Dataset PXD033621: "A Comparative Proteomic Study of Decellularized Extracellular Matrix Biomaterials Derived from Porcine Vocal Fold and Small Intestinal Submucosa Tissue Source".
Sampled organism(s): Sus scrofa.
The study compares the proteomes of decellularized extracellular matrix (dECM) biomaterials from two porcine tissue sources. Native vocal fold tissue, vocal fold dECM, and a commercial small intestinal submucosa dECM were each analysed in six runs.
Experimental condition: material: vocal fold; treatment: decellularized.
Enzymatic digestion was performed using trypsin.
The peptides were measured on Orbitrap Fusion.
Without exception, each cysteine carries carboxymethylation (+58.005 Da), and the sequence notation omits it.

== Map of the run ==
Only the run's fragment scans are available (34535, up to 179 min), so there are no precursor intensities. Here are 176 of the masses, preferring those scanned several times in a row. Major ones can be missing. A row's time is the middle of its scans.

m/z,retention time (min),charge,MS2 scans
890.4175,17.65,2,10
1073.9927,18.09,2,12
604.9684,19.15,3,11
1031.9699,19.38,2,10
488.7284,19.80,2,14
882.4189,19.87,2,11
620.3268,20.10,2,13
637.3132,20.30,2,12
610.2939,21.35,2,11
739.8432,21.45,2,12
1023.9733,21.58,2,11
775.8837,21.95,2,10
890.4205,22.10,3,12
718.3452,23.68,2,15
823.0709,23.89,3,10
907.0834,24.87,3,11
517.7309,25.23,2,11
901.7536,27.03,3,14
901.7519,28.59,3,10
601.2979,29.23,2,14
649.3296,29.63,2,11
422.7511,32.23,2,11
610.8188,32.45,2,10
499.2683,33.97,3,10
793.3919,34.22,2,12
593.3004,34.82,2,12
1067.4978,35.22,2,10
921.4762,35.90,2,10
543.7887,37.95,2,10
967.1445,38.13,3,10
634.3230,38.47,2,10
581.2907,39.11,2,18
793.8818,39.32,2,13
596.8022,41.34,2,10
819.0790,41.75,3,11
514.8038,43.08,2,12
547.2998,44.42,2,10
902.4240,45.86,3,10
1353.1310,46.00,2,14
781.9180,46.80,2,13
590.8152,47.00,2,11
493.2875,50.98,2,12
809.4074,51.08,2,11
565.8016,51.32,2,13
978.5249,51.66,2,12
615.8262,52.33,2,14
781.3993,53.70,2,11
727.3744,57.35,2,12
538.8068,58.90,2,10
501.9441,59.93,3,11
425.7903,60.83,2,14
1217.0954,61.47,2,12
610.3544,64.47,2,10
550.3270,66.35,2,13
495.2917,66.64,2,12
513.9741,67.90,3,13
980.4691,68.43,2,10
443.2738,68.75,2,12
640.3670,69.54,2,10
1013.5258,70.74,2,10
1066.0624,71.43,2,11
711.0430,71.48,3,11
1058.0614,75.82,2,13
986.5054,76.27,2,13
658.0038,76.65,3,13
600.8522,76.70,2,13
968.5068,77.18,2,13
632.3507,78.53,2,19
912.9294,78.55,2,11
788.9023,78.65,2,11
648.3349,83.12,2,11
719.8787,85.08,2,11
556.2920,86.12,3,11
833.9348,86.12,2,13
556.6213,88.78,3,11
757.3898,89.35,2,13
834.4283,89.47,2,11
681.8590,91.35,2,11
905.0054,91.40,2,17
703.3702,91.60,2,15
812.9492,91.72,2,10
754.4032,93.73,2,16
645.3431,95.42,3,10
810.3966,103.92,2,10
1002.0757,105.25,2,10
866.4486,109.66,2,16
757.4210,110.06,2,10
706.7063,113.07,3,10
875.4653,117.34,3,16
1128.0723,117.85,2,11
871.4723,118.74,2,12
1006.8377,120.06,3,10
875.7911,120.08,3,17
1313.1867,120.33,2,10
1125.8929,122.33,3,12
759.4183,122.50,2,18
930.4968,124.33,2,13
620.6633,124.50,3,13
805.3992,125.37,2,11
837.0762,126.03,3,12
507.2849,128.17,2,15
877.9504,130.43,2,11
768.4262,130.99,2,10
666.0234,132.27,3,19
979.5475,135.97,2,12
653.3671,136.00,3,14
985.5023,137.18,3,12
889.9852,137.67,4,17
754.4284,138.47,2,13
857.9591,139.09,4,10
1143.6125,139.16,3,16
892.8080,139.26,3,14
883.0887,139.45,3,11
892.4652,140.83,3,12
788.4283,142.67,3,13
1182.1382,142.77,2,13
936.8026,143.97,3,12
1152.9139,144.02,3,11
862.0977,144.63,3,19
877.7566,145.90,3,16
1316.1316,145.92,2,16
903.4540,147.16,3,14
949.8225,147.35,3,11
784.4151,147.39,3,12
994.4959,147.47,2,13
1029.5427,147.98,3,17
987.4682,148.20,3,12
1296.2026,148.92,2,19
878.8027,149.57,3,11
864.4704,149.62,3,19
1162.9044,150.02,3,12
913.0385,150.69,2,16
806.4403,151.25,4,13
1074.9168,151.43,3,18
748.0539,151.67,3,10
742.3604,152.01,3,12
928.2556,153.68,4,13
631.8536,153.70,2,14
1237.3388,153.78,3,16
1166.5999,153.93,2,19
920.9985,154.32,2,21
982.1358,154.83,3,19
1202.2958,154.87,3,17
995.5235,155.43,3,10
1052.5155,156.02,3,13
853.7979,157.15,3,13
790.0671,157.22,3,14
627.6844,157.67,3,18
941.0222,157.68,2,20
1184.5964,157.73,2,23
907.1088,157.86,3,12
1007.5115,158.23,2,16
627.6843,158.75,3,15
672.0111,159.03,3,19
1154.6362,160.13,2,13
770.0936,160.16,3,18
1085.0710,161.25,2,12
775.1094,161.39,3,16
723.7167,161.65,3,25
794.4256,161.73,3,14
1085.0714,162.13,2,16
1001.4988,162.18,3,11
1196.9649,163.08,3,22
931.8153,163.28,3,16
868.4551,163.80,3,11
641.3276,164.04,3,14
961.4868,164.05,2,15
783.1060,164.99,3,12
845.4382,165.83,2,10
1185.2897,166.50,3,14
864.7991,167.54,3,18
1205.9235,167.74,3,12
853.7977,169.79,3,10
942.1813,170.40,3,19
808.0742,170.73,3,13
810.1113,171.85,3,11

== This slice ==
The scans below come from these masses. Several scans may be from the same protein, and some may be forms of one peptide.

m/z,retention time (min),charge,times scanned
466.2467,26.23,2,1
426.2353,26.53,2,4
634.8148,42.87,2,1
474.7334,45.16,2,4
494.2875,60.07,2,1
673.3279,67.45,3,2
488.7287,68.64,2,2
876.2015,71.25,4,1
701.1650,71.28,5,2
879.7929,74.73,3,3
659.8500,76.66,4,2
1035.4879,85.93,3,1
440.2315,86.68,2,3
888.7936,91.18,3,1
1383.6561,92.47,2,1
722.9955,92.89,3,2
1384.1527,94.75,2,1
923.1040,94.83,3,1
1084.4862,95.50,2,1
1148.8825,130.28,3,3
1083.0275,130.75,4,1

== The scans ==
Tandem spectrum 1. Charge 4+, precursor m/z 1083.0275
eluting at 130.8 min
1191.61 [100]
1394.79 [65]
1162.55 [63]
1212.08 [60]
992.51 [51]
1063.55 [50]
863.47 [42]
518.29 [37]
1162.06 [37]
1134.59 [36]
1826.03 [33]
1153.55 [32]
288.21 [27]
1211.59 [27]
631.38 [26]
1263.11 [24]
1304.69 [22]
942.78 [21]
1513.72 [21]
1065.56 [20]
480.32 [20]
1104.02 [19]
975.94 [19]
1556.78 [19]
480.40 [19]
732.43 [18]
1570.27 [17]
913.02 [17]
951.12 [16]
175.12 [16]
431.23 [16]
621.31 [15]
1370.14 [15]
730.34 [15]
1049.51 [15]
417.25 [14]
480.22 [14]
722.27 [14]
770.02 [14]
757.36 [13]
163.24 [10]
Identified fragments:
175.12,y(1)
288.21,y(2)
417.25,y(3)
518.29,y(4)
631.38,y(5)
732.43,y(6)
757.36,b(6)
863.47,y(7)
992.51,y(8)
1063.55,y(9)
1134.59,y(10)
1153.55,b(19)-NH3^2+
1162.06,b(19)^2+
1162.55,b(19)^2+ iso1
1191.61,y(11)
1211.59,b(20)^2+
1212.08,b(20)^2+ iso1
1304.69,y(12)
Call: NREELDKYWSQQIEESTSVVTSQSAEIGAAEMTLTELR, probability 90%
From: Keratin 18 (KRT18, A0A4X1WBK2) (or a close relative)

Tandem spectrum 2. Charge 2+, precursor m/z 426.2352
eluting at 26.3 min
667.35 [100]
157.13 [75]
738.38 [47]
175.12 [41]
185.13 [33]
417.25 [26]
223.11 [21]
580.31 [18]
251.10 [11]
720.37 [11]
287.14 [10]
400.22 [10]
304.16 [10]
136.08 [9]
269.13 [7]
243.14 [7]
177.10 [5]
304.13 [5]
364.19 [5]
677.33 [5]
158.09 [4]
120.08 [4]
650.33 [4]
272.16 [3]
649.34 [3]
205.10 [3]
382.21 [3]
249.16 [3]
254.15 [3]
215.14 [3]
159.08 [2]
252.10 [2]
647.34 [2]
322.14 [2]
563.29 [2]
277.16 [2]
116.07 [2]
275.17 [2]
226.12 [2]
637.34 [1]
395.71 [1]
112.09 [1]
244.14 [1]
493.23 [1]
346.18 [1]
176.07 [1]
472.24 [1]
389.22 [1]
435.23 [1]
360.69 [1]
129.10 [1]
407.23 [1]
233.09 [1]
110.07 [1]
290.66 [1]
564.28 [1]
Identified fragments:
112.09,immonium R-NH3
136.08,immonium Y
157.13,a(2)
158.09,y(1)-NH3
159.08,internal AS
175.12,y(1)
185.13,b(2)
215.14,internal LE-CO
223.11,internal SY-CO
233.09,internal SY-H2O
243.14,internal LE
249.16,internal YL-CO
251.10,internal SY
254.15,b(3)-H2O
272.16,b(3)
277.16,internal YL
287.14,y(2)-NH3
290.66,y(4)^2+
304.13,internal ASY-H2O
304.16,y(2)
322.14,internal ASY
346.18,internal SYL-H2O
360.69,y(6)-H2O^2+
364.19,internal SYL
400.22,y(3)-NH3
407.23,a(4)
417.25,y(3)
435.23,b(4)
493.23,internal SYLE
563.29,y(4)-NH3
580.31,y(4)
649.34,y(5)-H2O
667.35,y(5)
720.37,y(6)-H2O
738.38,y(6)
Call: LASYLER, probability 98%
From: Keratin 18 (KRT18, A0A4X1WBK2) (or a close relative)

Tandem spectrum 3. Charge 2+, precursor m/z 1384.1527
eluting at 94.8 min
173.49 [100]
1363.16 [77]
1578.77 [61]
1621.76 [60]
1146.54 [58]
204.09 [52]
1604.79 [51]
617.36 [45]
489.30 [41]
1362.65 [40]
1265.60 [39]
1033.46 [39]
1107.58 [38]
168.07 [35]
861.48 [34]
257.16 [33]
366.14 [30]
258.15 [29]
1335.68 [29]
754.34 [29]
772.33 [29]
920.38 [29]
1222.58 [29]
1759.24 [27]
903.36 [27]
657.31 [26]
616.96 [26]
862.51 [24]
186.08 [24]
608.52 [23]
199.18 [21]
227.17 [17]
Identified fragments:
199.18,a(2)
227.17,b(2)
257.16,y(2)-H2O
258.15,y(2)-NH3
489.30,y(4)
657.31,b(6)
754.34,b(7)-H2O
772.33,b(7)
861.48,y(7)
1033.46,b(9)
1146.54,b(10)
Call: LLEDGEDFNLGDALDSSNSRQ(deam)TIQK at M+1, probability 55%; or LLEDGEDFNLGDALDSSNSRQTIQK at M+2, probability 5%; or LLEDGEDFNLGDALDSSN(deam)SRQTIQK at M+1, probability 5%
The 1 Da shift has two readings: isotope or deamidation.
From: Keratin 18 (KRT18, A0A4X1WBK2) (or a close relative), if the peptide is right

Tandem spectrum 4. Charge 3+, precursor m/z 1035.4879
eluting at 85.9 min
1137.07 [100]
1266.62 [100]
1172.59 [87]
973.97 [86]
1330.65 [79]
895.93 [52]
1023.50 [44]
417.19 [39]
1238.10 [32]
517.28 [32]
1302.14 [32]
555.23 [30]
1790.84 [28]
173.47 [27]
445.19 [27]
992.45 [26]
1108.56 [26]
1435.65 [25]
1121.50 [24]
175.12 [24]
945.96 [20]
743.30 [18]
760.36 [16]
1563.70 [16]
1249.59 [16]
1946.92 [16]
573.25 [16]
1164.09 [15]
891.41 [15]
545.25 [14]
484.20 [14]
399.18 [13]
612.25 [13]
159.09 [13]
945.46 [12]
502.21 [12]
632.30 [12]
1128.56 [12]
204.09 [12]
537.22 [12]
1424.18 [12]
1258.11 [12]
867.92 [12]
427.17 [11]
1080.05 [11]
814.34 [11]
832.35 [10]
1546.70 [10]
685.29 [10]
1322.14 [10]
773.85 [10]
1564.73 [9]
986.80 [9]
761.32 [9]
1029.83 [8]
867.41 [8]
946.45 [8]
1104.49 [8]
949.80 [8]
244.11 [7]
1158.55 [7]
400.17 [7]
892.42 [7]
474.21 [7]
Identified fragments:
159.09,immonium W
175.12,y(1)
244.11,internal GW
417.19,a(5)
427.17,b(5)-H2O
445.19,b(5)
474.21,a(6)
484.20,b(6)-H2O
502.21,b(6)
517.28,y(4)
545.25,a(7)
555.23,b(7)-H2O
573.25,b(7)
612.25,b(8)-H2O
632.30,y(5)
743.30,b(9)-H2O
760.36,y(6)
773.85,y(13)-NH3^2+
814.34,b(10)-H2O
832.35,b(10)
867.41,y(15)^2+
867.92,y(15)^2+ iso1
891.41,y(7)
895.93,y(16)^2+
945.46,y(17)^2+
945.96,y(17)^2+ iso1
973.97,y(18)^2+
992.45,y(8)
1023.50,y(19)^2+
1080.05,y(20)^2+
1108.56,y(21)^2+
1121.50,y(9)
1128.56,y(22)-NH3^2+
1137.07,y(22)^2+
1158.55,b(14)
1172.59,y(23)^2+
1238.10,y(24)^2+
1249.59,y(10)
1258.11,y(25)-NH3^2+
1266.62,y(25)^2+
1302.14,y(26)^2+
1322.14,y(27)-NH3^2+
1330.65,y(27)^2+
1435.65,y(12)
1546.70,y(13)-NH3
1563.70,y(13)
1790.84,y(16)
1946.92,y(18)
Call: GGSGWGAGMAGGLVGVGGIQGEKETMQDLNDR, probability 99%
From: Keratin 18 (KRT18, A0A4X1WBK2) (or a close relative)

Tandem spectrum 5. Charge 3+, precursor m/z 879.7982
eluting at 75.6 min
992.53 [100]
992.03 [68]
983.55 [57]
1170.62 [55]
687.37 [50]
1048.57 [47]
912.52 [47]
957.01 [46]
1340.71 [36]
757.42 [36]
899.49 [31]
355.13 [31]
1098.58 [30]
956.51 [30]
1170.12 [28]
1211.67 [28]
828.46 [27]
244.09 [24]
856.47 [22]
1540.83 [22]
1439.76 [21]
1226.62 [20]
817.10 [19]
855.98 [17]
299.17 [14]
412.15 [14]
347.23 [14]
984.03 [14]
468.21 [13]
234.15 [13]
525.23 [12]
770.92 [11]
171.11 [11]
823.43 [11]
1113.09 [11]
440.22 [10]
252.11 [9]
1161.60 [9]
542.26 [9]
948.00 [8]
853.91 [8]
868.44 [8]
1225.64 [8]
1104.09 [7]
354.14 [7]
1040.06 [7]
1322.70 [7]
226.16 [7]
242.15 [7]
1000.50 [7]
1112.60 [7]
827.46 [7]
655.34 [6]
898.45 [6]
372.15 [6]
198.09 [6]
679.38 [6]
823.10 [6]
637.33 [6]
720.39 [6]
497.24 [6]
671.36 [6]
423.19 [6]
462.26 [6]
Identified fragments:
171.11,b(2)
226.16,internal PK
234.15,y(2)
242.15,internal LQ
244.09,internal QN(deam)
299.17,b(3)
347.23,y(3)
372.15,internal QN(deam)Q
462.26,y(4)
525.23,b(5)-NH3
542.26,b(5)
637.33,b(6)-H2O
655.34,b(6)
679.38,internal PKPQDL
687.37,y(6)
720.39,y(13)^2+
770.92,y(14)^2+
823.10,y(23)^3+
823.43,y(23)^3+ iso1
827.46,y(15)^2+
855.98,y(16)^2+
856.47,y(16)^2+ iso1
899.49,y(17)^2+
912.52,y(8)
948.00,y(18)-NH3^2+
956.51,y(18)^2+
957.01,y(18)^2+ iso1
983.55,y(9)
992.03,y(19)^2+
992.53,y(19)^2+ iso1
1040.06,y(20)-NH3^2+
1048.57,y(20)^2+
1098.58,y(10)
1104.09,y(21)-NH3^2+
1112.60,y(21)^2+
1113.09,y(21)^2+ iso1
1161.60,y(22)-NH3^2+
1170.12,y(22)^2+
1170.62,y(22)^2+ iso1
1211.67,y(11)
1225.64,y(23)-NH3^2+
1322.70,y(12)-H2O
1340.71,y(12)
1540.83,y(14)
Call: GLQN(deam)QIANSGLTVELDAPKPQDLSK, probability 50%; or GLQNQ(deam)IANSGLTVELDAPKPQDLSK, probability 45%
Localization is not certain.
From: Keratin 18 (KRT18, A0A4X1WBK2) (or a close relative)

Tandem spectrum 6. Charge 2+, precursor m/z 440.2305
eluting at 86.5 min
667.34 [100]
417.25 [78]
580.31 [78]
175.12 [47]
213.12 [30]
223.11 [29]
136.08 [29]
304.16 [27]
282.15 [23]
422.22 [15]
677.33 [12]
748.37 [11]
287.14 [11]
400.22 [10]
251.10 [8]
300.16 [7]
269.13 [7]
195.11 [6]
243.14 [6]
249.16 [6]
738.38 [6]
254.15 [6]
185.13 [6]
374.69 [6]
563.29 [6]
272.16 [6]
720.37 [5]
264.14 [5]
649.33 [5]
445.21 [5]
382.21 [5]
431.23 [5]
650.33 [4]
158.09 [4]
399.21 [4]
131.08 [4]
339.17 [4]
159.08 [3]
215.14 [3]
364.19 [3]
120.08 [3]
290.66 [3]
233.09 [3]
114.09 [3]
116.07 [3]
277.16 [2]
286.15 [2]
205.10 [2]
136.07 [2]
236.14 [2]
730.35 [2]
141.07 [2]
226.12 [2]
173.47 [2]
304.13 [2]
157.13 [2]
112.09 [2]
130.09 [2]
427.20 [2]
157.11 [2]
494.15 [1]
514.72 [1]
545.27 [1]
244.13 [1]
Relative to scan 2, this peptide measures about 27.99 Da heavier. The peaks in common include scan 2's y(1), y(2), y(3), y(4), y(4)^2+, y(5) and y(6). Moved by the same mass: scan 2's b(2) to 213.12, b(3) to 300.16.
Identified fragments:
112.09,immonium R-NH3
114.09,a(1)
131.08,internal AS-CO
136.08,immonium Y
141.07,internal AS-H2O
157.11,y(1)-H2O
158.09,y(1)-NH3
159.08,internal AS
175.12,y(1)
185.13,a(2)
195.11,b(2)-H2O
213.12,b(2)
215.14,internal LE-CO
223.11,internal SY-CO
233.09,internal SY-H2O
243.14,internal LE
249.16,internal YL-CO
251.10,internal SY
272.16,a(3)
277.16,internal YL
282.15,b(3)-H2O
286.15,y(2)-H2O
287.14,y(2)-NH3
290.66,y(4)^2+
300.16,b(3)
304.16,y(2)
364.19,internal SYL
400.22,y(3)-NH3
417.25,y(3)
431.23,precursor-H2O^2+
445.21,b(4)-H2O
563.29,y(4)-NH3
580.31,y(4)
649.33,y(5)-H2O
667.34,y(5)
720.37,y(6)-H2O
738.38,y(6)
Call: (fo)-LASYLER, probability 90%
From: Keratin 18 (KRT18, A0A4X1WBK2) (or a close relative)

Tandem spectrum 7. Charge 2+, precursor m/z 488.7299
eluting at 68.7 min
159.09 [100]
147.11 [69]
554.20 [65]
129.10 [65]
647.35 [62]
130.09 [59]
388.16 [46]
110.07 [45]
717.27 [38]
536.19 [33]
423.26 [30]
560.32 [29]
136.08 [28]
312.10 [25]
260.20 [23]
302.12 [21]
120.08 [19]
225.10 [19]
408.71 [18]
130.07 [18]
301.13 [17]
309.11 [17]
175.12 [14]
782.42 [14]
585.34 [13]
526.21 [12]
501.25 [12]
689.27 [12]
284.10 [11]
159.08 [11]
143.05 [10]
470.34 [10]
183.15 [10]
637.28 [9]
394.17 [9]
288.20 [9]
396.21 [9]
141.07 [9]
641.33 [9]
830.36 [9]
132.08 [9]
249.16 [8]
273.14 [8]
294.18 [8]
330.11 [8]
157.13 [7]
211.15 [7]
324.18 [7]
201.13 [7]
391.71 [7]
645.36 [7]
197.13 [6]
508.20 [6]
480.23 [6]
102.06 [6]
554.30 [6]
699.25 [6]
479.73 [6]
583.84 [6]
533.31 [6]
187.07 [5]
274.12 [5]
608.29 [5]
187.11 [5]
Identified fragments:
110.07,immonium H
129.10,y(1)-H2O
130.09,y(1)-NH3
136.08,immonium Y
147.11,y(1)
159.09,immonium W
225.10,internal SH
260.20,y(2)
273.14,internal HY-CO
274.12,internal WS
301.13,internal HY
302.12,a(2)
312.10,b(2)-H2O
324.18,y(5)^2+
330.11,b(2)
388.16,internal SHY
408.71,y(6)-NH3^2+
423.26,y(3)
501.25,internal SHYL
526.21,a(4)
536.19,b(4)-H2O
554.20,b(4)
560.32,y(4)
647.35,y(5)
689.27,a(5)
699.25,b(5)-H2O
717.27,b(5)
830.36,b(6)
Call: (fo)-DWSHYLK, probability 85%
From: Keratin 18 (KRT18, A0A4X1WBK2) (or a close relative)

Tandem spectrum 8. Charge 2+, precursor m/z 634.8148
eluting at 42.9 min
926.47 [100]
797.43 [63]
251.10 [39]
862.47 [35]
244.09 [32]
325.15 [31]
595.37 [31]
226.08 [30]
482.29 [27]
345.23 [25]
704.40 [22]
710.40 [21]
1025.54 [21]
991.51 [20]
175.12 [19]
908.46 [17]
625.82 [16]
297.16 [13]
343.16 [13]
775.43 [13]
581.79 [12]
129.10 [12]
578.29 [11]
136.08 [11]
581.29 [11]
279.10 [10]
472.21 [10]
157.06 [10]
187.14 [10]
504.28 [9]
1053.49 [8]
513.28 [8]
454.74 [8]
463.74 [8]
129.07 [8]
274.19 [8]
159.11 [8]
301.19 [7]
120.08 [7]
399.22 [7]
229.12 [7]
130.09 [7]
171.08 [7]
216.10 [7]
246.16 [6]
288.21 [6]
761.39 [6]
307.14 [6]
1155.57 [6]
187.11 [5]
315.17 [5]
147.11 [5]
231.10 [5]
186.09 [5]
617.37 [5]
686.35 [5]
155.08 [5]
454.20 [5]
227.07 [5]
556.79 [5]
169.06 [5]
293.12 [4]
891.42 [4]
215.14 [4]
Identified fragments:
129.07,a(1)
157.06,b(1)
159.11,internal SV-CO
175.12,y(1)
187.11,internal SV
216.10,a(2)
226.08,b(2)-H2O
227.07,b(2)-NH3
229.12,internal VE
244.09,b(2)
288.21,y(2)
315.17,a(3)
325.15,b(3)-H2O
343.16,b(3)
345.23,y(3)
399.22,y(7)^2+
454.20,b(4)-H2O
454.74,y(8)-H2O^2+
463.74,y(8)^2+
472.21,b(4)
482.29,y(4)
513.28,y(9)^2+
556.79,y(10)^2+
595.37,y(5)
625.82,precursor-H2O^2+
710.40,y(6)
797.43,y(7)
908.46,y(8)-H2O
926.47,y(8)
1025.54,y(9)
Call: (fo)-QSVESDIHGLR, probability 85%
From: Keratin 18 (KRT18, A0A4X1WBK2) (or a close relative)

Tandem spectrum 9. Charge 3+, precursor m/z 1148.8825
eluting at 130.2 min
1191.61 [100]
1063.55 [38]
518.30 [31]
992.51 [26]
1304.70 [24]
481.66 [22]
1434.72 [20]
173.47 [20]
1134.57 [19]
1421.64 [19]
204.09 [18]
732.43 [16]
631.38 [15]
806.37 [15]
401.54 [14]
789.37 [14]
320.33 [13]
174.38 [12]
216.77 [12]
Relative to scan 1, this peptide measures about 884.46 Da lighter. Recurring here: scan 1's y(4), y(5), y(6), y(8), y(9), y(11) and y(12).
Identified fragments:
518.30,y(4)
631.38,y(5)
732.43,y(6)
992.51,y(8)
1063.55,y(9)
1191.61,y(11)
1304.70,y(12)
1421.64,b(12)-NH3
Call: YWSQQIEESTSVVTSQSAEIGAAEMTLTELR, probability 90%
From: Keratin 18 (KRT18, A0A4X1WBK2) (or a close relative)

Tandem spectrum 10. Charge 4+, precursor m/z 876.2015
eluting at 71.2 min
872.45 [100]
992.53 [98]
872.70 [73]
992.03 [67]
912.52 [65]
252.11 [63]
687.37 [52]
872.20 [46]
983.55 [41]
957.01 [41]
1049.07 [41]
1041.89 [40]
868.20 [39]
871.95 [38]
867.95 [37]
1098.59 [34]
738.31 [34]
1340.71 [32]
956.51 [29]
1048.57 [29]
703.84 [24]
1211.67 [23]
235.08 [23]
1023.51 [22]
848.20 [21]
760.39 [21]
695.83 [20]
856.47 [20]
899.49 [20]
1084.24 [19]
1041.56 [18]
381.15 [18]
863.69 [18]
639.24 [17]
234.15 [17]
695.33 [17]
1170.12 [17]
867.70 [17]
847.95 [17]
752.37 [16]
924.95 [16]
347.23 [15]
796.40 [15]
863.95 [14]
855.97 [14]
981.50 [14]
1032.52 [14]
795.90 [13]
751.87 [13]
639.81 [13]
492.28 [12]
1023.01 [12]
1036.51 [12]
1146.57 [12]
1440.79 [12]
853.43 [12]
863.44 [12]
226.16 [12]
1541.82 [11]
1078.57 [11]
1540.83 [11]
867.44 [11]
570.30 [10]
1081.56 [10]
Identified fragments:
226.16,internal PK
234.15,y(2)
235.08,b(2)-NH3
252.11,b(2)
347.23,y(3)
381.15,b(3)
492.28,y(9)^2+
639.24,b(5)
639.81,b(11)^2+
687.37,y(6)
695.33,b(12)-NH3^2+
695.83,b(12)-NH3^2+ iso1
703.84,b(12)^2+
738.31,b(6)
751.87,b(13)-NH3^2+
752.37,b(13)-NH3^2+ iso1
760.39,b(13)^2+
795.90,b(14)^2+
796.40,b(14)^2+ iso1
855.97,y(16)^2+
856.47,y(16)^2+ iso1
871.95,precursor-NH3^4+
872.20,precursor-NH3^4+ iso1
872.45,precursor-NH3^4+ iso2
872.70,precursor-NH3^4+ iso3
899.49,y(17)^2+
912.52,y(8)
924.95,b(17)^2+
956.51,y(18)^2+
957.01,y(18)^2+ iso1
981.50,b(18)^2+
983.55,y(9)
992.03,y(19)^2+
992.53,y(19)^2+ iso1
1023.01,b(19)-H2O^2+
1023.51,b(19)-NH3^2+
1036.51,b(9)
1048.57,y(20)^2+
1049.07,y(20)^2+ iso1
1081.56,b(20)^2+
1084.24,y(30)^3+
1098.59,y(10)
1146.57,b(10)-H2O
1211.67,y(11)
1340.71,y(12)
1540.83,y(14)
1541.82,y(14) iso1
Call: NHEEEVKGLQNQIANSGLTVELDAPKPQDLSK, probability 99%
From: Keratin 18 (KRT18, A0A4X1WBK2) (or a close relative)

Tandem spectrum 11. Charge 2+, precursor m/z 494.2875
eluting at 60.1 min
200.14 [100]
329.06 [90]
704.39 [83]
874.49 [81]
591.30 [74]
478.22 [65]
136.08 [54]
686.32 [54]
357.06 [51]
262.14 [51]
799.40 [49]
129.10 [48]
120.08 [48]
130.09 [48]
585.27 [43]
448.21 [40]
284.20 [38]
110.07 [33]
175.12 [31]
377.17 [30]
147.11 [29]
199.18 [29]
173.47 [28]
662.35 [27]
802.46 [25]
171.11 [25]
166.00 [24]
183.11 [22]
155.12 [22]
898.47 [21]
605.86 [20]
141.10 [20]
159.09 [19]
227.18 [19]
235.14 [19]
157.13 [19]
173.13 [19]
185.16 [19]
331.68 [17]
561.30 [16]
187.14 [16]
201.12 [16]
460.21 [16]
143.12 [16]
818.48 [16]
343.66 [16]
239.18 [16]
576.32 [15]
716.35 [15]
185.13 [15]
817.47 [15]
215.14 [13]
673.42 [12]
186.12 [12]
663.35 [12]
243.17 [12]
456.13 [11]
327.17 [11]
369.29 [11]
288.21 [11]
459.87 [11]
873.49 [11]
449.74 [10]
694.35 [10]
Identified fragments:
143.12,a(2)
171.11,b(2)
175.12,y(1)
284.20,b(3)
591.30,y(5)
704.39,y(6)
817.47,y(7)
874.49,y(8)
Call: LGLLCVGVR, probability 80%
From: Phospholipid-transporting ATPase (A0A8D1N9U6), if the peptide is right

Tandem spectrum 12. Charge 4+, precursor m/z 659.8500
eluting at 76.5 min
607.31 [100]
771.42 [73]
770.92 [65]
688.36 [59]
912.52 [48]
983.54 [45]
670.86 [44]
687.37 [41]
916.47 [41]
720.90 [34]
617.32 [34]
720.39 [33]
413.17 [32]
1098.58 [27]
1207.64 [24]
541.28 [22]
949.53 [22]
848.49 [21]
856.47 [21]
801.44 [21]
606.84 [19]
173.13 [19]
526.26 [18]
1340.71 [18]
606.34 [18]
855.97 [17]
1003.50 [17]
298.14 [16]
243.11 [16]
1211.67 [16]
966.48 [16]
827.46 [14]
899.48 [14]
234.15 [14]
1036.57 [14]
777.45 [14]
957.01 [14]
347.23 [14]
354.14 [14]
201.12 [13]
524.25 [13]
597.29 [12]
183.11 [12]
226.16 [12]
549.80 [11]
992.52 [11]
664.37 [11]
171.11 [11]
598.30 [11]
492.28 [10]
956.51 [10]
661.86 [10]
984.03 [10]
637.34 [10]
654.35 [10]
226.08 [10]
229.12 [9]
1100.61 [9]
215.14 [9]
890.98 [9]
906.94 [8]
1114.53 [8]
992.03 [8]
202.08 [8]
Against scan 10, the neutral mass is about 865.41 Da lighter. Shared peaks include that scan's y(9)^2+, y(10), y(11), y(12), y(16)^2+, y(17)^2+, y(18)^2+ and y(19)^2+. Shifted by that mass: that scan's b(9) to 171.11 (b(2) here).
Identified fragments:
171.11,b(2)
173.13,internal TV-CO
183.11,internal TV-H2O
201.12,internal TV
202.08,internal NS
215.14,internal LT
226.16,internal PK
229.12,internal VE
234.15,y(2)
243.11,internal QN
347.23,y(3)
492.28,y(9)^2+
524.25,b(5)-NH3
541.28,b(5)
549.80,y(10)^2+
606.34,y(11)^2+
606.84,y(11)^2+ iso1
637.34,b(6)-NH3
661.86,y(12)-H2O^2+
670.86,y(12)^2+
687.37,y(6)
720.39,y(13)^2+
720.90,y(13)^2+ iso1
770.92,y(14)^2+
771.42,y(14)^2+ iso1
827.46,y(15)^2+
855.97,y(16)^2+
856.47,y(16)^2+ iso1
890.98,y(17)-NH3^2+
899.48,y(17)^2+
912.52,y(8)
956.51,y(18)^2+
957.01,y(18)^2+ iso1
966.48,b(10)-NH3
992.03,y(19)^2+
992.52,y(19)^2+ iso1
1098.58,y(10)
1211.67,y(11)
1340.71,y(12)
Call: GLQNQIANSGLTVELDAPKPQDLSK, probability 99%
From: Keratin 18 (KRT18, A0A4X1WBK2) (or a close relative)

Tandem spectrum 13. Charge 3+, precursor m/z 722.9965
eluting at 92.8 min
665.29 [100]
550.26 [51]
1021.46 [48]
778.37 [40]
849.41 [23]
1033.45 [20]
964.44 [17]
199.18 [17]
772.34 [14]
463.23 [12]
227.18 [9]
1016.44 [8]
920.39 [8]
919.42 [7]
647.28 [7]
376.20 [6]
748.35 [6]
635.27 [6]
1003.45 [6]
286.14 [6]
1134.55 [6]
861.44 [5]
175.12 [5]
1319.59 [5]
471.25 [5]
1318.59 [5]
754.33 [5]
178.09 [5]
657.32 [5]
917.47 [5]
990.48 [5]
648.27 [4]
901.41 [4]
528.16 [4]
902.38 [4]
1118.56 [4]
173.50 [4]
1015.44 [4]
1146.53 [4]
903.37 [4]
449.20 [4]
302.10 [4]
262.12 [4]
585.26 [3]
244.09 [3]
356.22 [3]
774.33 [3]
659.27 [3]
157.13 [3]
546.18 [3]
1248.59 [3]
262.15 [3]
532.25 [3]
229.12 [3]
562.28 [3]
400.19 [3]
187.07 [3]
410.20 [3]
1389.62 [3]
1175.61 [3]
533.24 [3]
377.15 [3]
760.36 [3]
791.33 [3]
Identified fragments:
175.12,y(1)
187.07,internal GE
199.18,a(2)
227.18,b(2)
229.12,internal LD
244.09,internal GDA
262.12,internal FN
262.15,y(2)
286.14,internal LGD
302.10,internal EDG
356.22,b(3)
376.20,y(3)
377.15,internal DFN
400.19,internal NLGD
463.23,y(4)
471.25,b(4)
532.25,y(5)-H2O
533.24,y(5)-NH3
550.26,y(5)
647.28,y(6)-H2O
648.27,y(6)-NH3
657.32,b(6)
665.29,y(6)
754.33,b(7)-H2O
760.36,y(7)-H2O
772.34,b(7)
778.37,y(7)
849.41,y(8)
901.41,b(8)-H2O
919.42,b(8)
964.44,y(9)
1003.45,y(10)-H2O
1015.44,b(9)-H2O
1021.46,y(10)
1033.45,b(9)
1134.55,y(11)
1146.53,b(10)
1248.59,y(12)
1318.59,b(12)
1319.59,b(12) iso1
1389.62,b(13)
Call: LLEDGEDFNLGDALDSSNSR, probability 99%
From: Keratin 18 (KRT18, A0A4X1WBK2) (or a close relative)

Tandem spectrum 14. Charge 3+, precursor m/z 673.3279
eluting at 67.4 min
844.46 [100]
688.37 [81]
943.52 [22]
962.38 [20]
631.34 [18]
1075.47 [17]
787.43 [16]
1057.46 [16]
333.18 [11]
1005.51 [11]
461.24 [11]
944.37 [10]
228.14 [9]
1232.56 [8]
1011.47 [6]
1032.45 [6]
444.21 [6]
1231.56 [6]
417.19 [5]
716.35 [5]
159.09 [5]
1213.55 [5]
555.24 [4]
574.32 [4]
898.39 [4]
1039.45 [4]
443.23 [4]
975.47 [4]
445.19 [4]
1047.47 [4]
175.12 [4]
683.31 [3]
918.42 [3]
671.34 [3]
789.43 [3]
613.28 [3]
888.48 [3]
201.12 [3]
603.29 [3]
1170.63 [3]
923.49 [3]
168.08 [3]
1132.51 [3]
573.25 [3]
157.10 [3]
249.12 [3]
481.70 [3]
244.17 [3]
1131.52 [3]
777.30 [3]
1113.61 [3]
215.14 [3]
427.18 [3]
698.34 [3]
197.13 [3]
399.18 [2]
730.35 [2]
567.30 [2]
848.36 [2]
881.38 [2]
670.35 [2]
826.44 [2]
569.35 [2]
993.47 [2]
Identified fragments:
157.10,internal VG
159.09,immonium W
228.14,internal GGL
333.18,y(3)
417.19,a(5)
427.18,b(5)-H2O
443.23,y(4)-H2O
444.21,y(4)-NH3
445.19,b(5)
461.24,y(4)
555.24,b(7)-H2O
573.25,b(7)
574.32,y(5)
631.34,y(6)
670.35,y(7)-H2O
671.34,y(7)-NH3
688.37,y(7)
777.30,b(9)
787.43,y(8)
826.44,y(9)-H2O
844.46,y(9)
943.52,y(10)
944.37,b(12)-H2O
962.38,b(12)
1011.47,b(13)-CH4SO
1047.47,a(13)
1057.46,b(13)-H2O
1075.47,b(13)
1213.55,b(15)-H2O
1231.56,b(15)
1232.56,b(15) iso1
Call: GGSGWGAGM(ox)AGGLVGVGGIQGEK, probability 99%
From: Keratin 18 (KRT18, A0A4X1WBK2) (or a close relative)

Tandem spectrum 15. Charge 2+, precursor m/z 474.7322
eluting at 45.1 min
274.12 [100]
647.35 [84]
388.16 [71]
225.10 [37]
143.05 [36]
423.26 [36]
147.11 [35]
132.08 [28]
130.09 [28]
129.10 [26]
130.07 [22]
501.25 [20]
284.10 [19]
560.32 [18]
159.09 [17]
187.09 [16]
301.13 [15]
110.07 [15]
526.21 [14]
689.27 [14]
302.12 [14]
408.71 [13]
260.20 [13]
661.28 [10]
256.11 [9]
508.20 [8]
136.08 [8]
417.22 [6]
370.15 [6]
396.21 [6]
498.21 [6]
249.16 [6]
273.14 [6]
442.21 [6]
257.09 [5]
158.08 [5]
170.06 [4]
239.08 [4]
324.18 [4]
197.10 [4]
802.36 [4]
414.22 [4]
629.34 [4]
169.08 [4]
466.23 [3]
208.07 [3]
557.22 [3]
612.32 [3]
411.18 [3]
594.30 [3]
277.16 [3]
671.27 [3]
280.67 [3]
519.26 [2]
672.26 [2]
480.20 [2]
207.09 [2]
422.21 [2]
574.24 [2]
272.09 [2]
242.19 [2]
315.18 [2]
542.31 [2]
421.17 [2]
Compared with scan 7, the neutral mass is about 28.00 Da lighter. Recurring here: scan 7's y(1), y(2), y(3), y(4), y(5) and y(5)^2+. Moved by the same mass: scan 7's b(2) to 302.12, b(4) to 526.21, b(5) to 689.27, b(6) to 802.36.
Identified fragments:
110.07,immonium H
129.10,y(1)-H2O
130.09,y(1)-NH3
136.08,immonium Y
147.11,y(1)
159.09,immonium W
197.10,internal SH-CO
207.09,internal SH-H2O
225.10,internal SH
242.19,y(2)-H2O
249.16,internal YL-CO
260.20,y(2)
273.14,internal HY-CO
274.12,a(2)
277.16,internal YL
280.67,y(4)^2+
284.10,b(2)-H2O
301.13,internal HY
302.12,b(2)
315.18,y(5)-H2O^2+
324.18,y(5)^2+
370.15,internal SHY-H2O
388.16,internal SHY
408.71,y(6)-NH3^2+
411.18,internal WSH
414.22,internal HYL
417.22,y(6)^2+
423.26,y(3)
466.23,precursor-NH3^2+
498.21,a(4)
501.25,internal SHYL
508.20,b(4)-H2O
526.21,b(4)
542.31,y(4)-H2O
560.32,y(4)
574.24,internal WSHY
629.34,y(5)-H2O
647.35,y(5)
661.28,a(5)
689.27,b(5)
802.36,b(6)
Call: DWSHYLK, probability 99%
From: Keratin 18 (KRT18, A0A4X1WBK2) (or a close relative)

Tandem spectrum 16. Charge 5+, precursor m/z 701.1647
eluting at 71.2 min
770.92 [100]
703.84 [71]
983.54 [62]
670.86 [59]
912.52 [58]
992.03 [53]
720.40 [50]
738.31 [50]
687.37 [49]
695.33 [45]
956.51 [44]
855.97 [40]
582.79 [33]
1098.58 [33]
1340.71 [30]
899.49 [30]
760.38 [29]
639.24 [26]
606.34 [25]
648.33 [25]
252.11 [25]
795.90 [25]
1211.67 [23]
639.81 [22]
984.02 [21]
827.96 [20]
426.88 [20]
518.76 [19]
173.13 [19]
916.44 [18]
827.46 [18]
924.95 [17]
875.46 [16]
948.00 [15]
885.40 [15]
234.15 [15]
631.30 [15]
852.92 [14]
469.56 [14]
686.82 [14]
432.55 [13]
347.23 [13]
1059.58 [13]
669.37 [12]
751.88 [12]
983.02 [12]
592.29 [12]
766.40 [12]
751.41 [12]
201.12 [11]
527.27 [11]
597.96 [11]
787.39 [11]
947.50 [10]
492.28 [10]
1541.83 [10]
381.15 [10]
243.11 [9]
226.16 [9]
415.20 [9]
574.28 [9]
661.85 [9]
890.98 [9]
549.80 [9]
The same neutral mass as scan 10, at another charge and at about the same time. Shared peaks include that scan's y(8), y(10), y(11), y(12), y(16)^2+, y(17)^2+, y(18)^2+ and y(19)^2+.
Identified fragments:
173.13,internal TV-CO
201.12,internal TV
226.16,internal PK
234.15,y(2)
243.11,internal QN
252.11,b(2)
347.23,y(3)
381.15,b(3)
426.88,b(11)^3+
469.56,b(12)^3+
518.76,b(9)^2+
549.80,y(10)^2+
574.28,b(10)-NH3^2+
582.79,b(10)^2+
597.96,b(16)^3+
606.34,y(11)^2+
631.30,b(11)-NH3^2+
639.24,b(5)
639.81,b(11)^2+
661.85,y(12)-H2O^2+
669.37,y(6)-H2O
670.86,y(12)^2+
687.37,y(6)
695.33,b(12)-NH3^2+
703.84,b(12)^2+
720.40,y(13)^2+
738.31,b(6)
751.88,b(13)-NH3^2+
760.38,b(13)^2+
770.92,y(14)^2+
787.39,b(14)-NH3^2+
795.90,b(14)^2+
827.46,y(15)^2+
827.96,y(15)^2+ iso1
852.92,b(15)^2+
855.97,y(16)^2+
890.98,y(17)-NH3^2+
899.49,y(17)^2+
912.52,y(8)
916.44,b(17)-NH3^2+
924.95,b(17)^2+
947.50,y(18)-H2O^2+
948.00,y(18)-NH3^2+
956.51,y(18)^2+
983.02,y(19)-H2O^2+
992.03,y(19)^2+
1098.58,y(10)
1211.67,y(11)
1340.71,y(12)
Call: NHEEEVKGLQNQIANSGLTVELDAPKPQDLSK, probability 99%
From: Keratin 18 (KRT18, A0A4X1WBK2) (or a close relative)

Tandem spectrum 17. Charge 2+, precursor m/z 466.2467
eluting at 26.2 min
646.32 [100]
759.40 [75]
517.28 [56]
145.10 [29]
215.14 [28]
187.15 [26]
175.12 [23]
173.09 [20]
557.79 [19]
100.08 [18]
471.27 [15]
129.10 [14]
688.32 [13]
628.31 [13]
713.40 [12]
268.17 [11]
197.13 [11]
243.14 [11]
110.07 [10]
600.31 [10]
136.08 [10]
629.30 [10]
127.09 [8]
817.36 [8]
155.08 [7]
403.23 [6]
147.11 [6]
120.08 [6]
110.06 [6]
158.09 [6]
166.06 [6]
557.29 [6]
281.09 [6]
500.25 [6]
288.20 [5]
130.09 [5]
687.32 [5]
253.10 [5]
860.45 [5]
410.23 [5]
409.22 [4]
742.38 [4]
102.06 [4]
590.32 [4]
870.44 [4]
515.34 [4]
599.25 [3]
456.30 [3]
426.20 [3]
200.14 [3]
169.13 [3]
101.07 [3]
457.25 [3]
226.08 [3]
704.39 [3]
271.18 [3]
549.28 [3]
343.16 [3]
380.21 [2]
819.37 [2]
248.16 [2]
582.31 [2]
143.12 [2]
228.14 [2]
Identified fragments:
102.06,immonium E
145.10,a(2)
155.08,b(2)-H2O
158.09,y(1)-NH3
173.09,b(2)
175.12,y(1)
187.15,internal TL-CO
197.13,internal TL-H2O
215.14,internal TL
243.14,internal LE
268.17,b(3)-H2O
271.18,y(2)-NH3
288.20,y(2)
343.16,internal NS(fo)L
380.21,y(6)^2+
403.23,y(3)
500.25,y(4)-NH3
517.28,y(4)
628.31,y(5)-H2O
646.32,y(5)
742.38,y(6)-NH3
759.40,y(6)
860.45,y(7)
Call: ATLENS(fo)LR, probability 90%
From: Keratin 18 (KRT18, A0A4X1WBK2) (or a close relative)

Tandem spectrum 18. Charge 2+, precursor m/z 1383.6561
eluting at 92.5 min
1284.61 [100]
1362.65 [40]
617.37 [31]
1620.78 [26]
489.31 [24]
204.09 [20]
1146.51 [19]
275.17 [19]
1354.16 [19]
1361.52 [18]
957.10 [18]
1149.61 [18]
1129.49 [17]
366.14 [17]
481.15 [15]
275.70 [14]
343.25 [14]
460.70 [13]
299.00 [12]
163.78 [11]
Identified fragments:
275.17,y(2)
489.31,y(4)
617.37,y(5)
1129.49,b(10)-NH3
1146.51,b(10)
1149.61,y(10)
1620.78,y(15)
Call: LLEDGEDFNLGDALDSSN(deam)SRQTIQK, probability 25%; or LLEDGEDFNLGDALDSSNSRQ(deam)TIQK, probability 15%; or LLEDGEDFNLGDALDSSNSRQTIQ(deam)K, probability 5%
From: Keratin 18 (KRT18, A0A4X1WBK2) (or a close relative), if the peptide is right

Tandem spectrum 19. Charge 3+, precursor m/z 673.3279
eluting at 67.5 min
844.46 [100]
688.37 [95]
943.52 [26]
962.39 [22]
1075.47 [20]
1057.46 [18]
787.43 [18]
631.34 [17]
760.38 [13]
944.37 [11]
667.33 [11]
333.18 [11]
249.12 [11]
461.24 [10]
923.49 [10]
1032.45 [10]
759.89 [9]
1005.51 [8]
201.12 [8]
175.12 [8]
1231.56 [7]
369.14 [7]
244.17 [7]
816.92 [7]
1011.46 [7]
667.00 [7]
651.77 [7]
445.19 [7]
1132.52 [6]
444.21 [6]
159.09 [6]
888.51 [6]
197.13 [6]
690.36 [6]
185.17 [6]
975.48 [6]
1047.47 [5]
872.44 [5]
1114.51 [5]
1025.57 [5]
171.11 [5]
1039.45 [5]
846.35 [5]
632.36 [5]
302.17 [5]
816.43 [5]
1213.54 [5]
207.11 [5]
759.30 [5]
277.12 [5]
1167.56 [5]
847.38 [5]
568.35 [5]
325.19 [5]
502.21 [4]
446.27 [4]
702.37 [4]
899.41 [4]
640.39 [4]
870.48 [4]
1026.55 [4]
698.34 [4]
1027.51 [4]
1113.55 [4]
The same precursor as scan 14 and at about the same time. The peaks in common include scan 14's b(15), y(3), y(4), y(6), y(7), y(8), y(9) and y(10).
Identified fragments:
159.09,immonium W
171.11,internal GL
333.18,y(3)
444.21,y(4)-NH3
445.19,b(5)
461.24,y(4)
502.21,b(6)
631.34,y(6)
667.33,precursor-H2O^3+
688.37,y(7)
759.30,b(9)-H2O
787.43,y(8)
844.46,y(9)
943.52,y(10)
944.37,b(12)-H2O
962.39,b(12)
1047.47,a(13)
1057.46,b(13)-H2O
1075.47,b(13)
1167.56,b(15)-CH4SO
1213.54,b(15)-H2O
1231.56,b(15)
Call: GGSGWGAGM(ox)AGGLVGVGGIQGEK, probability 90%
From: Keratin 18 (KRT18, A0A4X1WBK2) (or a close relative)

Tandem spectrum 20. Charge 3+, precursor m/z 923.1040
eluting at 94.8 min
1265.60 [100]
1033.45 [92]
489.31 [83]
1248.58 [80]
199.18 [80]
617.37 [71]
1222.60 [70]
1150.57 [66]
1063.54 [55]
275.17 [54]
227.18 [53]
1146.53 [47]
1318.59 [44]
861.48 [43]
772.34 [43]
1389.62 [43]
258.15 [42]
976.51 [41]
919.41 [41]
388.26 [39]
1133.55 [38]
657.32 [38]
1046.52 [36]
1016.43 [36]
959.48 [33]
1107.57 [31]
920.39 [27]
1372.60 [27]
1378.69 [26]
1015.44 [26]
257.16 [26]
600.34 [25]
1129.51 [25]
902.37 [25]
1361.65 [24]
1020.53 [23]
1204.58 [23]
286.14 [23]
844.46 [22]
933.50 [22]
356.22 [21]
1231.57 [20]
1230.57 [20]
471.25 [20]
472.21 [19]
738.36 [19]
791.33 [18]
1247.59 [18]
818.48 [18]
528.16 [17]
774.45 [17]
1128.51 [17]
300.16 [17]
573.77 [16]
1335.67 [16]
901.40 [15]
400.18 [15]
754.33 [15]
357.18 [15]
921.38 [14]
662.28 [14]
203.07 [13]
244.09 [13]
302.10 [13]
Identified fragments:
199.18,a(2)
203.07,internal DS
227.18,b(2)
244.09,internal GDA
257.16,y(2)-H2O
258.15,y(2)-NH3
275.17,y(2)
286.14,internal LGD
300.16,internal DAL
302.10,internal EDG
356.22,b(3)
357.18,internal LGDA
388.26,y(3)
400.18,internal NLGD
471.25,b(4)
489.31,y(4)
600.34,y(5)-H2O
657.32,b(6)
754.33,b(7)-H2O
772.34,b(7)
774.45,y(6)
844.46,y(7)-NH3
861.48,y(7)
901.40,b(8)-H2O
919.41,b(8)
1015.44,b(9)-H2O
1016.43,b(9)-NH3
1033.45,b(9)
1046.52,y(19)-H2O^2+
1128.51,b(10)-H2O
1129.51,b(10)-NH3
1146.53,b(10)
1247.59,y(11)-NH3
1318.59,b(12)
1372.60,b(13)-NH3
1389.62,b(13)
Call: LLEDGEDFNLGDALDSSNSRQ(deam)TIQK at M+1, probability 85%
From: Keratin 18 (KRT18, A0A4X1WBK2) (or a close relative)

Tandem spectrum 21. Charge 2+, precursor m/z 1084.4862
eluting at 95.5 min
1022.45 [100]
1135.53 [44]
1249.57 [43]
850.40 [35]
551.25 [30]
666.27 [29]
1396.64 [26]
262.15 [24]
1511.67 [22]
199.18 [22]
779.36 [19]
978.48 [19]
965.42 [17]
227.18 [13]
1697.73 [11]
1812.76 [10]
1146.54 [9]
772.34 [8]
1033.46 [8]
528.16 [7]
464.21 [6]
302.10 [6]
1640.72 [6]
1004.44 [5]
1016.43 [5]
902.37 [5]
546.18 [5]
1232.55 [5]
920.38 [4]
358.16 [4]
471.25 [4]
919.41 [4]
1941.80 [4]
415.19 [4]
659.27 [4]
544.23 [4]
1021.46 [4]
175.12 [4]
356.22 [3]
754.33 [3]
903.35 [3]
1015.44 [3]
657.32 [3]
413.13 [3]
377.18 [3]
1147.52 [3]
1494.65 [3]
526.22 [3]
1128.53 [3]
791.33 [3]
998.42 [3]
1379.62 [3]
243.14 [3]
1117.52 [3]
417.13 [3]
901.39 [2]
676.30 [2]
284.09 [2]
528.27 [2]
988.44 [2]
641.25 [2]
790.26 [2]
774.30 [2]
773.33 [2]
Compared with scan 13, this peptide measures about 0.99 Da heavier. Recurring here: that scan's b(4), b(6), b(7), b(8), b(9), b(10), y(1) and y(2). Shifted by that mass: that scan's y(3) to 377.18, y(4) to 464.21, y(5) to 551.25, y(6) to 666.27, y(7) to 779.36.
Identified fragments:
175.12,y(1)
199.18,a(2)
227.18,b(2)
243.14,internal LE
262.15,y(2)
284.09,internal EDG-H2O
302.10,internal EDG
356.22,b(3)
358.16,internal LED
377.18,y(3)
415.19,internal LEDG
417.13,internal DGED
464.21,y(4)
471.25,b(4)
528.27,b(5)
551.25,y(5)
657.32,b(6)
666.27,y(6)
754.33,b(7)-H2O
772.34,b(7)
779.36,y(7)
850.40,y(8)
901.39,b(8)-H2O
919.41,b(8)
965.42,y(9)
1004.44,y(10)-H2O
1015.44,b(9)-H2O
1016.43,b(9)-NH3
1022.45,y(10)
1033.46,b(9)
1117.52,y(11)-H2O
1128.53,b(10)-H2O
1135.53,y(11)
1146.54,b(10)
1232.55,y(12)-NH3
1249.57,y(12)
1379.62,y(13)-NH3
1396.64,y(13)
1494.65,y(14)-NH3
1511.67,y(14)
1640.72,y(15)
1697.73,y(16)
1812.76,y(17)
1941.80,y(18)
Call: LLEDGEDFNLGDALDSSN(deam)SR, probability 99%
From: Keratin 18 (KRT18, A0A4X1WBK2) (or a close relative)

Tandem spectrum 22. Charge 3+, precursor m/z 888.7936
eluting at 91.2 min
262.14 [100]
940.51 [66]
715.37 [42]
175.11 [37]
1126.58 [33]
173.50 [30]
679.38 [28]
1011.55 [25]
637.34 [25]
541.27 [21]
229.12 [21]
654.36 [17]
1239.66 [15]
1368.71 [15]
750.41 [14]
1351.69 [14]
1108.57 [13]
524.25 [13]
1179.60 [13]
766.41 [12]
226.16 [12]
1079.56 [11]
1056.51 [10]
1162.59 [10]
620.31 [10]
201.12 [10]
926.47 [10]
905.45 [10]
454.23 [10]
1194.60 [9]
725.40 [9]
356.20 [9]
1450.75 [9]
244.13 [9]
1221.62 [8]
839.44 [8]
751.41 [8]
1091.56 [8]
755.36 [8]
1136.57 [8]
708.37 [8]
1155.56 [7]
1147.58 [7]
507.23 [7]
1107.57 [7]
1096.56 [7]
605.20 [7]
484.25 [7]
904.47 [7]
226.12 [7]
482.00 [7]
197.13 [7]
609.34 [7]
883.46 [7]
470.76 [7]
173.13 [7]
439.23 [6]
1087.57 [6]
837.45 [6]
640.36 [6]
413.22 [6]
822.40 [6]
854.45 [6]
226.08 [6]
Against scan 12, the neutral mass is about 27.99 Da heavier. Shared peaks include scan 12's b(5). Moved by the same mass: that scan's y(2) to 262.14, y(6) to 715.37, y(8) to 940.51, y(10) to 1126.58, y(11) to 1239.66.
Identified fragments:
173.13,internal TV-CO
175.11,y(1)
201.12,internal TV
226.12,internal PQ
226.16,internal PK
229.12,internal VE
244.13,y(2)-H2O
262.14,y(2)
356.20,internal LQN
413.22,b(4)
454.23,internal PQDL
470.76,y(8)^2+
524.25,b(5)-NH3
541.27,b(5)
637.34,b(6)-NH3
654.36,b(6)
679.38,internal PKPQDL
708.37,b(7)-NH3
715.37,y(6)
725.40,b(7)
839.44,b(8)
904.47,y(17)-H2O^2+
926.47,b(9)
940.51,y(8)
1011.55,y(9)
1108.57,y(10)-H2O
1126.58,y(10)
1239.66,y(11)
1368.71,y(12)
1450.75,y(13)-NH3
Call: GLQNQIANSGLTVELDAPKPQDLSK(fo), probability 70%; or GLQNQIANSGLTVELDAPKPQDLS(fo)K, probability 20%
Localization is not certain.
From: Keratin 18 (KRT18, A0A4X1WBK2) (or a close relative)

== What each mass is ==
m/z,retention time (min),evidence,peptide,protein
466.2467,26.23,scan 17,ATLENS(fo)LR,KRT18 (or a close relative)
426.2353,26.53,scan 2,LASYLER,KRT18 (or a close relative)
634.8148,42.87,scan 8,(fo)-QSVESDIHGLR,KRT18 (or a close relative)
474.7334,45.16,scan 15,DWSHYLK,KRT18 (or a close relative)
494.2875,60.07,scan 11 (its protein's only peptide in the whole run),LGLLCVGVR (uncertain),"Phospholipid-transporting ATPase (A0A8D1N9U6), if the peptide is right (rests on one peptide)"
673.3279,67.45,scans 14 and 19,GGSGWGAGM(ox)AGGLVGVGGIQGEK,KRT18 (or a close relative)
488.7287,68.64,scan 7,(fo)-DWSHYLK,KRT18 (or a close relative)
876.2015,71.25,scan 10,NHEEEVKGLQNQIANSGLTVELDAPKPQDLSK,KRT18 (or a close relative)
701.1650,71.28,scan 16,NHEEEVKGLQNQIANSGLTVELDAPKPQDLSK,KRT18 (or a close relative)
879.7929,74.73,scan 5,GLQN(deam)QIANSGLTVELDAPKPQDLSK (site uncertain),KRT18 (or a close relative)
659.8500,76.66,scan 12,GLQNQIANSGLTVELDAPKPQDLSK,KRT18 (or a close relative)
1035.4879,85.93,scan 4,GGSGWGAGMAGGLVGVGGIQGEKETMQDLNDR,KRT18 (or a close relative)
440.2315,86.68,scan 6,(fo)-LASYLER,KRT18 (or a close relative)
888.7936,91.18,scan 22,GLQNQIANSGLTVELDAPKPQDLSK(fo) (site uncertain),KRT18 (or a close relative)
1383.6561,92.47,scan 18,LLEDGEDFNLGDALDSSN(deam)SRQTIQK (only a guess),"KRT18 (or a close relative), if the peptide is right"
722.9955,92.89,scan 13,LLEDGEDFNLGDALDSSNSR,KRT18 (or a close relative)
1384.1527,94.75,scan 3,LLEDGEDFNLGDALDSSNSRQ(deam)TIQK at M+1 (uncertain),"KRT18 (or a close relative), if the peptide is right"
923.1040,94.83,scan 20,LLEDGEDFNLGDALDSSNSRQ(deam)TIQK at M+1,KRT18 (or a close relative)
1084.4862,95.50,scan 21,LLEDGEDFNLGDALDSSN(deam)SR,KRT18 (or a close relative)
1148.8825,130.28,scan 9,YWSQQIEESTSVVTSQSAEIGAAEMTLTELR,KRT18 (or a close relative)
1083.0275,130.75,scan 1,NREELDKYWSQQIEESTSVVTSQSAEIGAAEMTLTELR,KRT18 (or a close relative)

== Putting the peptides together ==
- Scans 1, 2, 4, 5, 6, 7, 8, 9, 10, 12, 13, 14, 15, 16, 17, 19, 20, 21 and 22: 12 peptides of Keratin 18 (KRT18, A0A4X1WBK2). These scans cover residues 52-90, 118-124, 169-179, 209-240, 256-293, 311-318 and 376-400 of its 423 residues. Scans 3 and 18 may belong here too.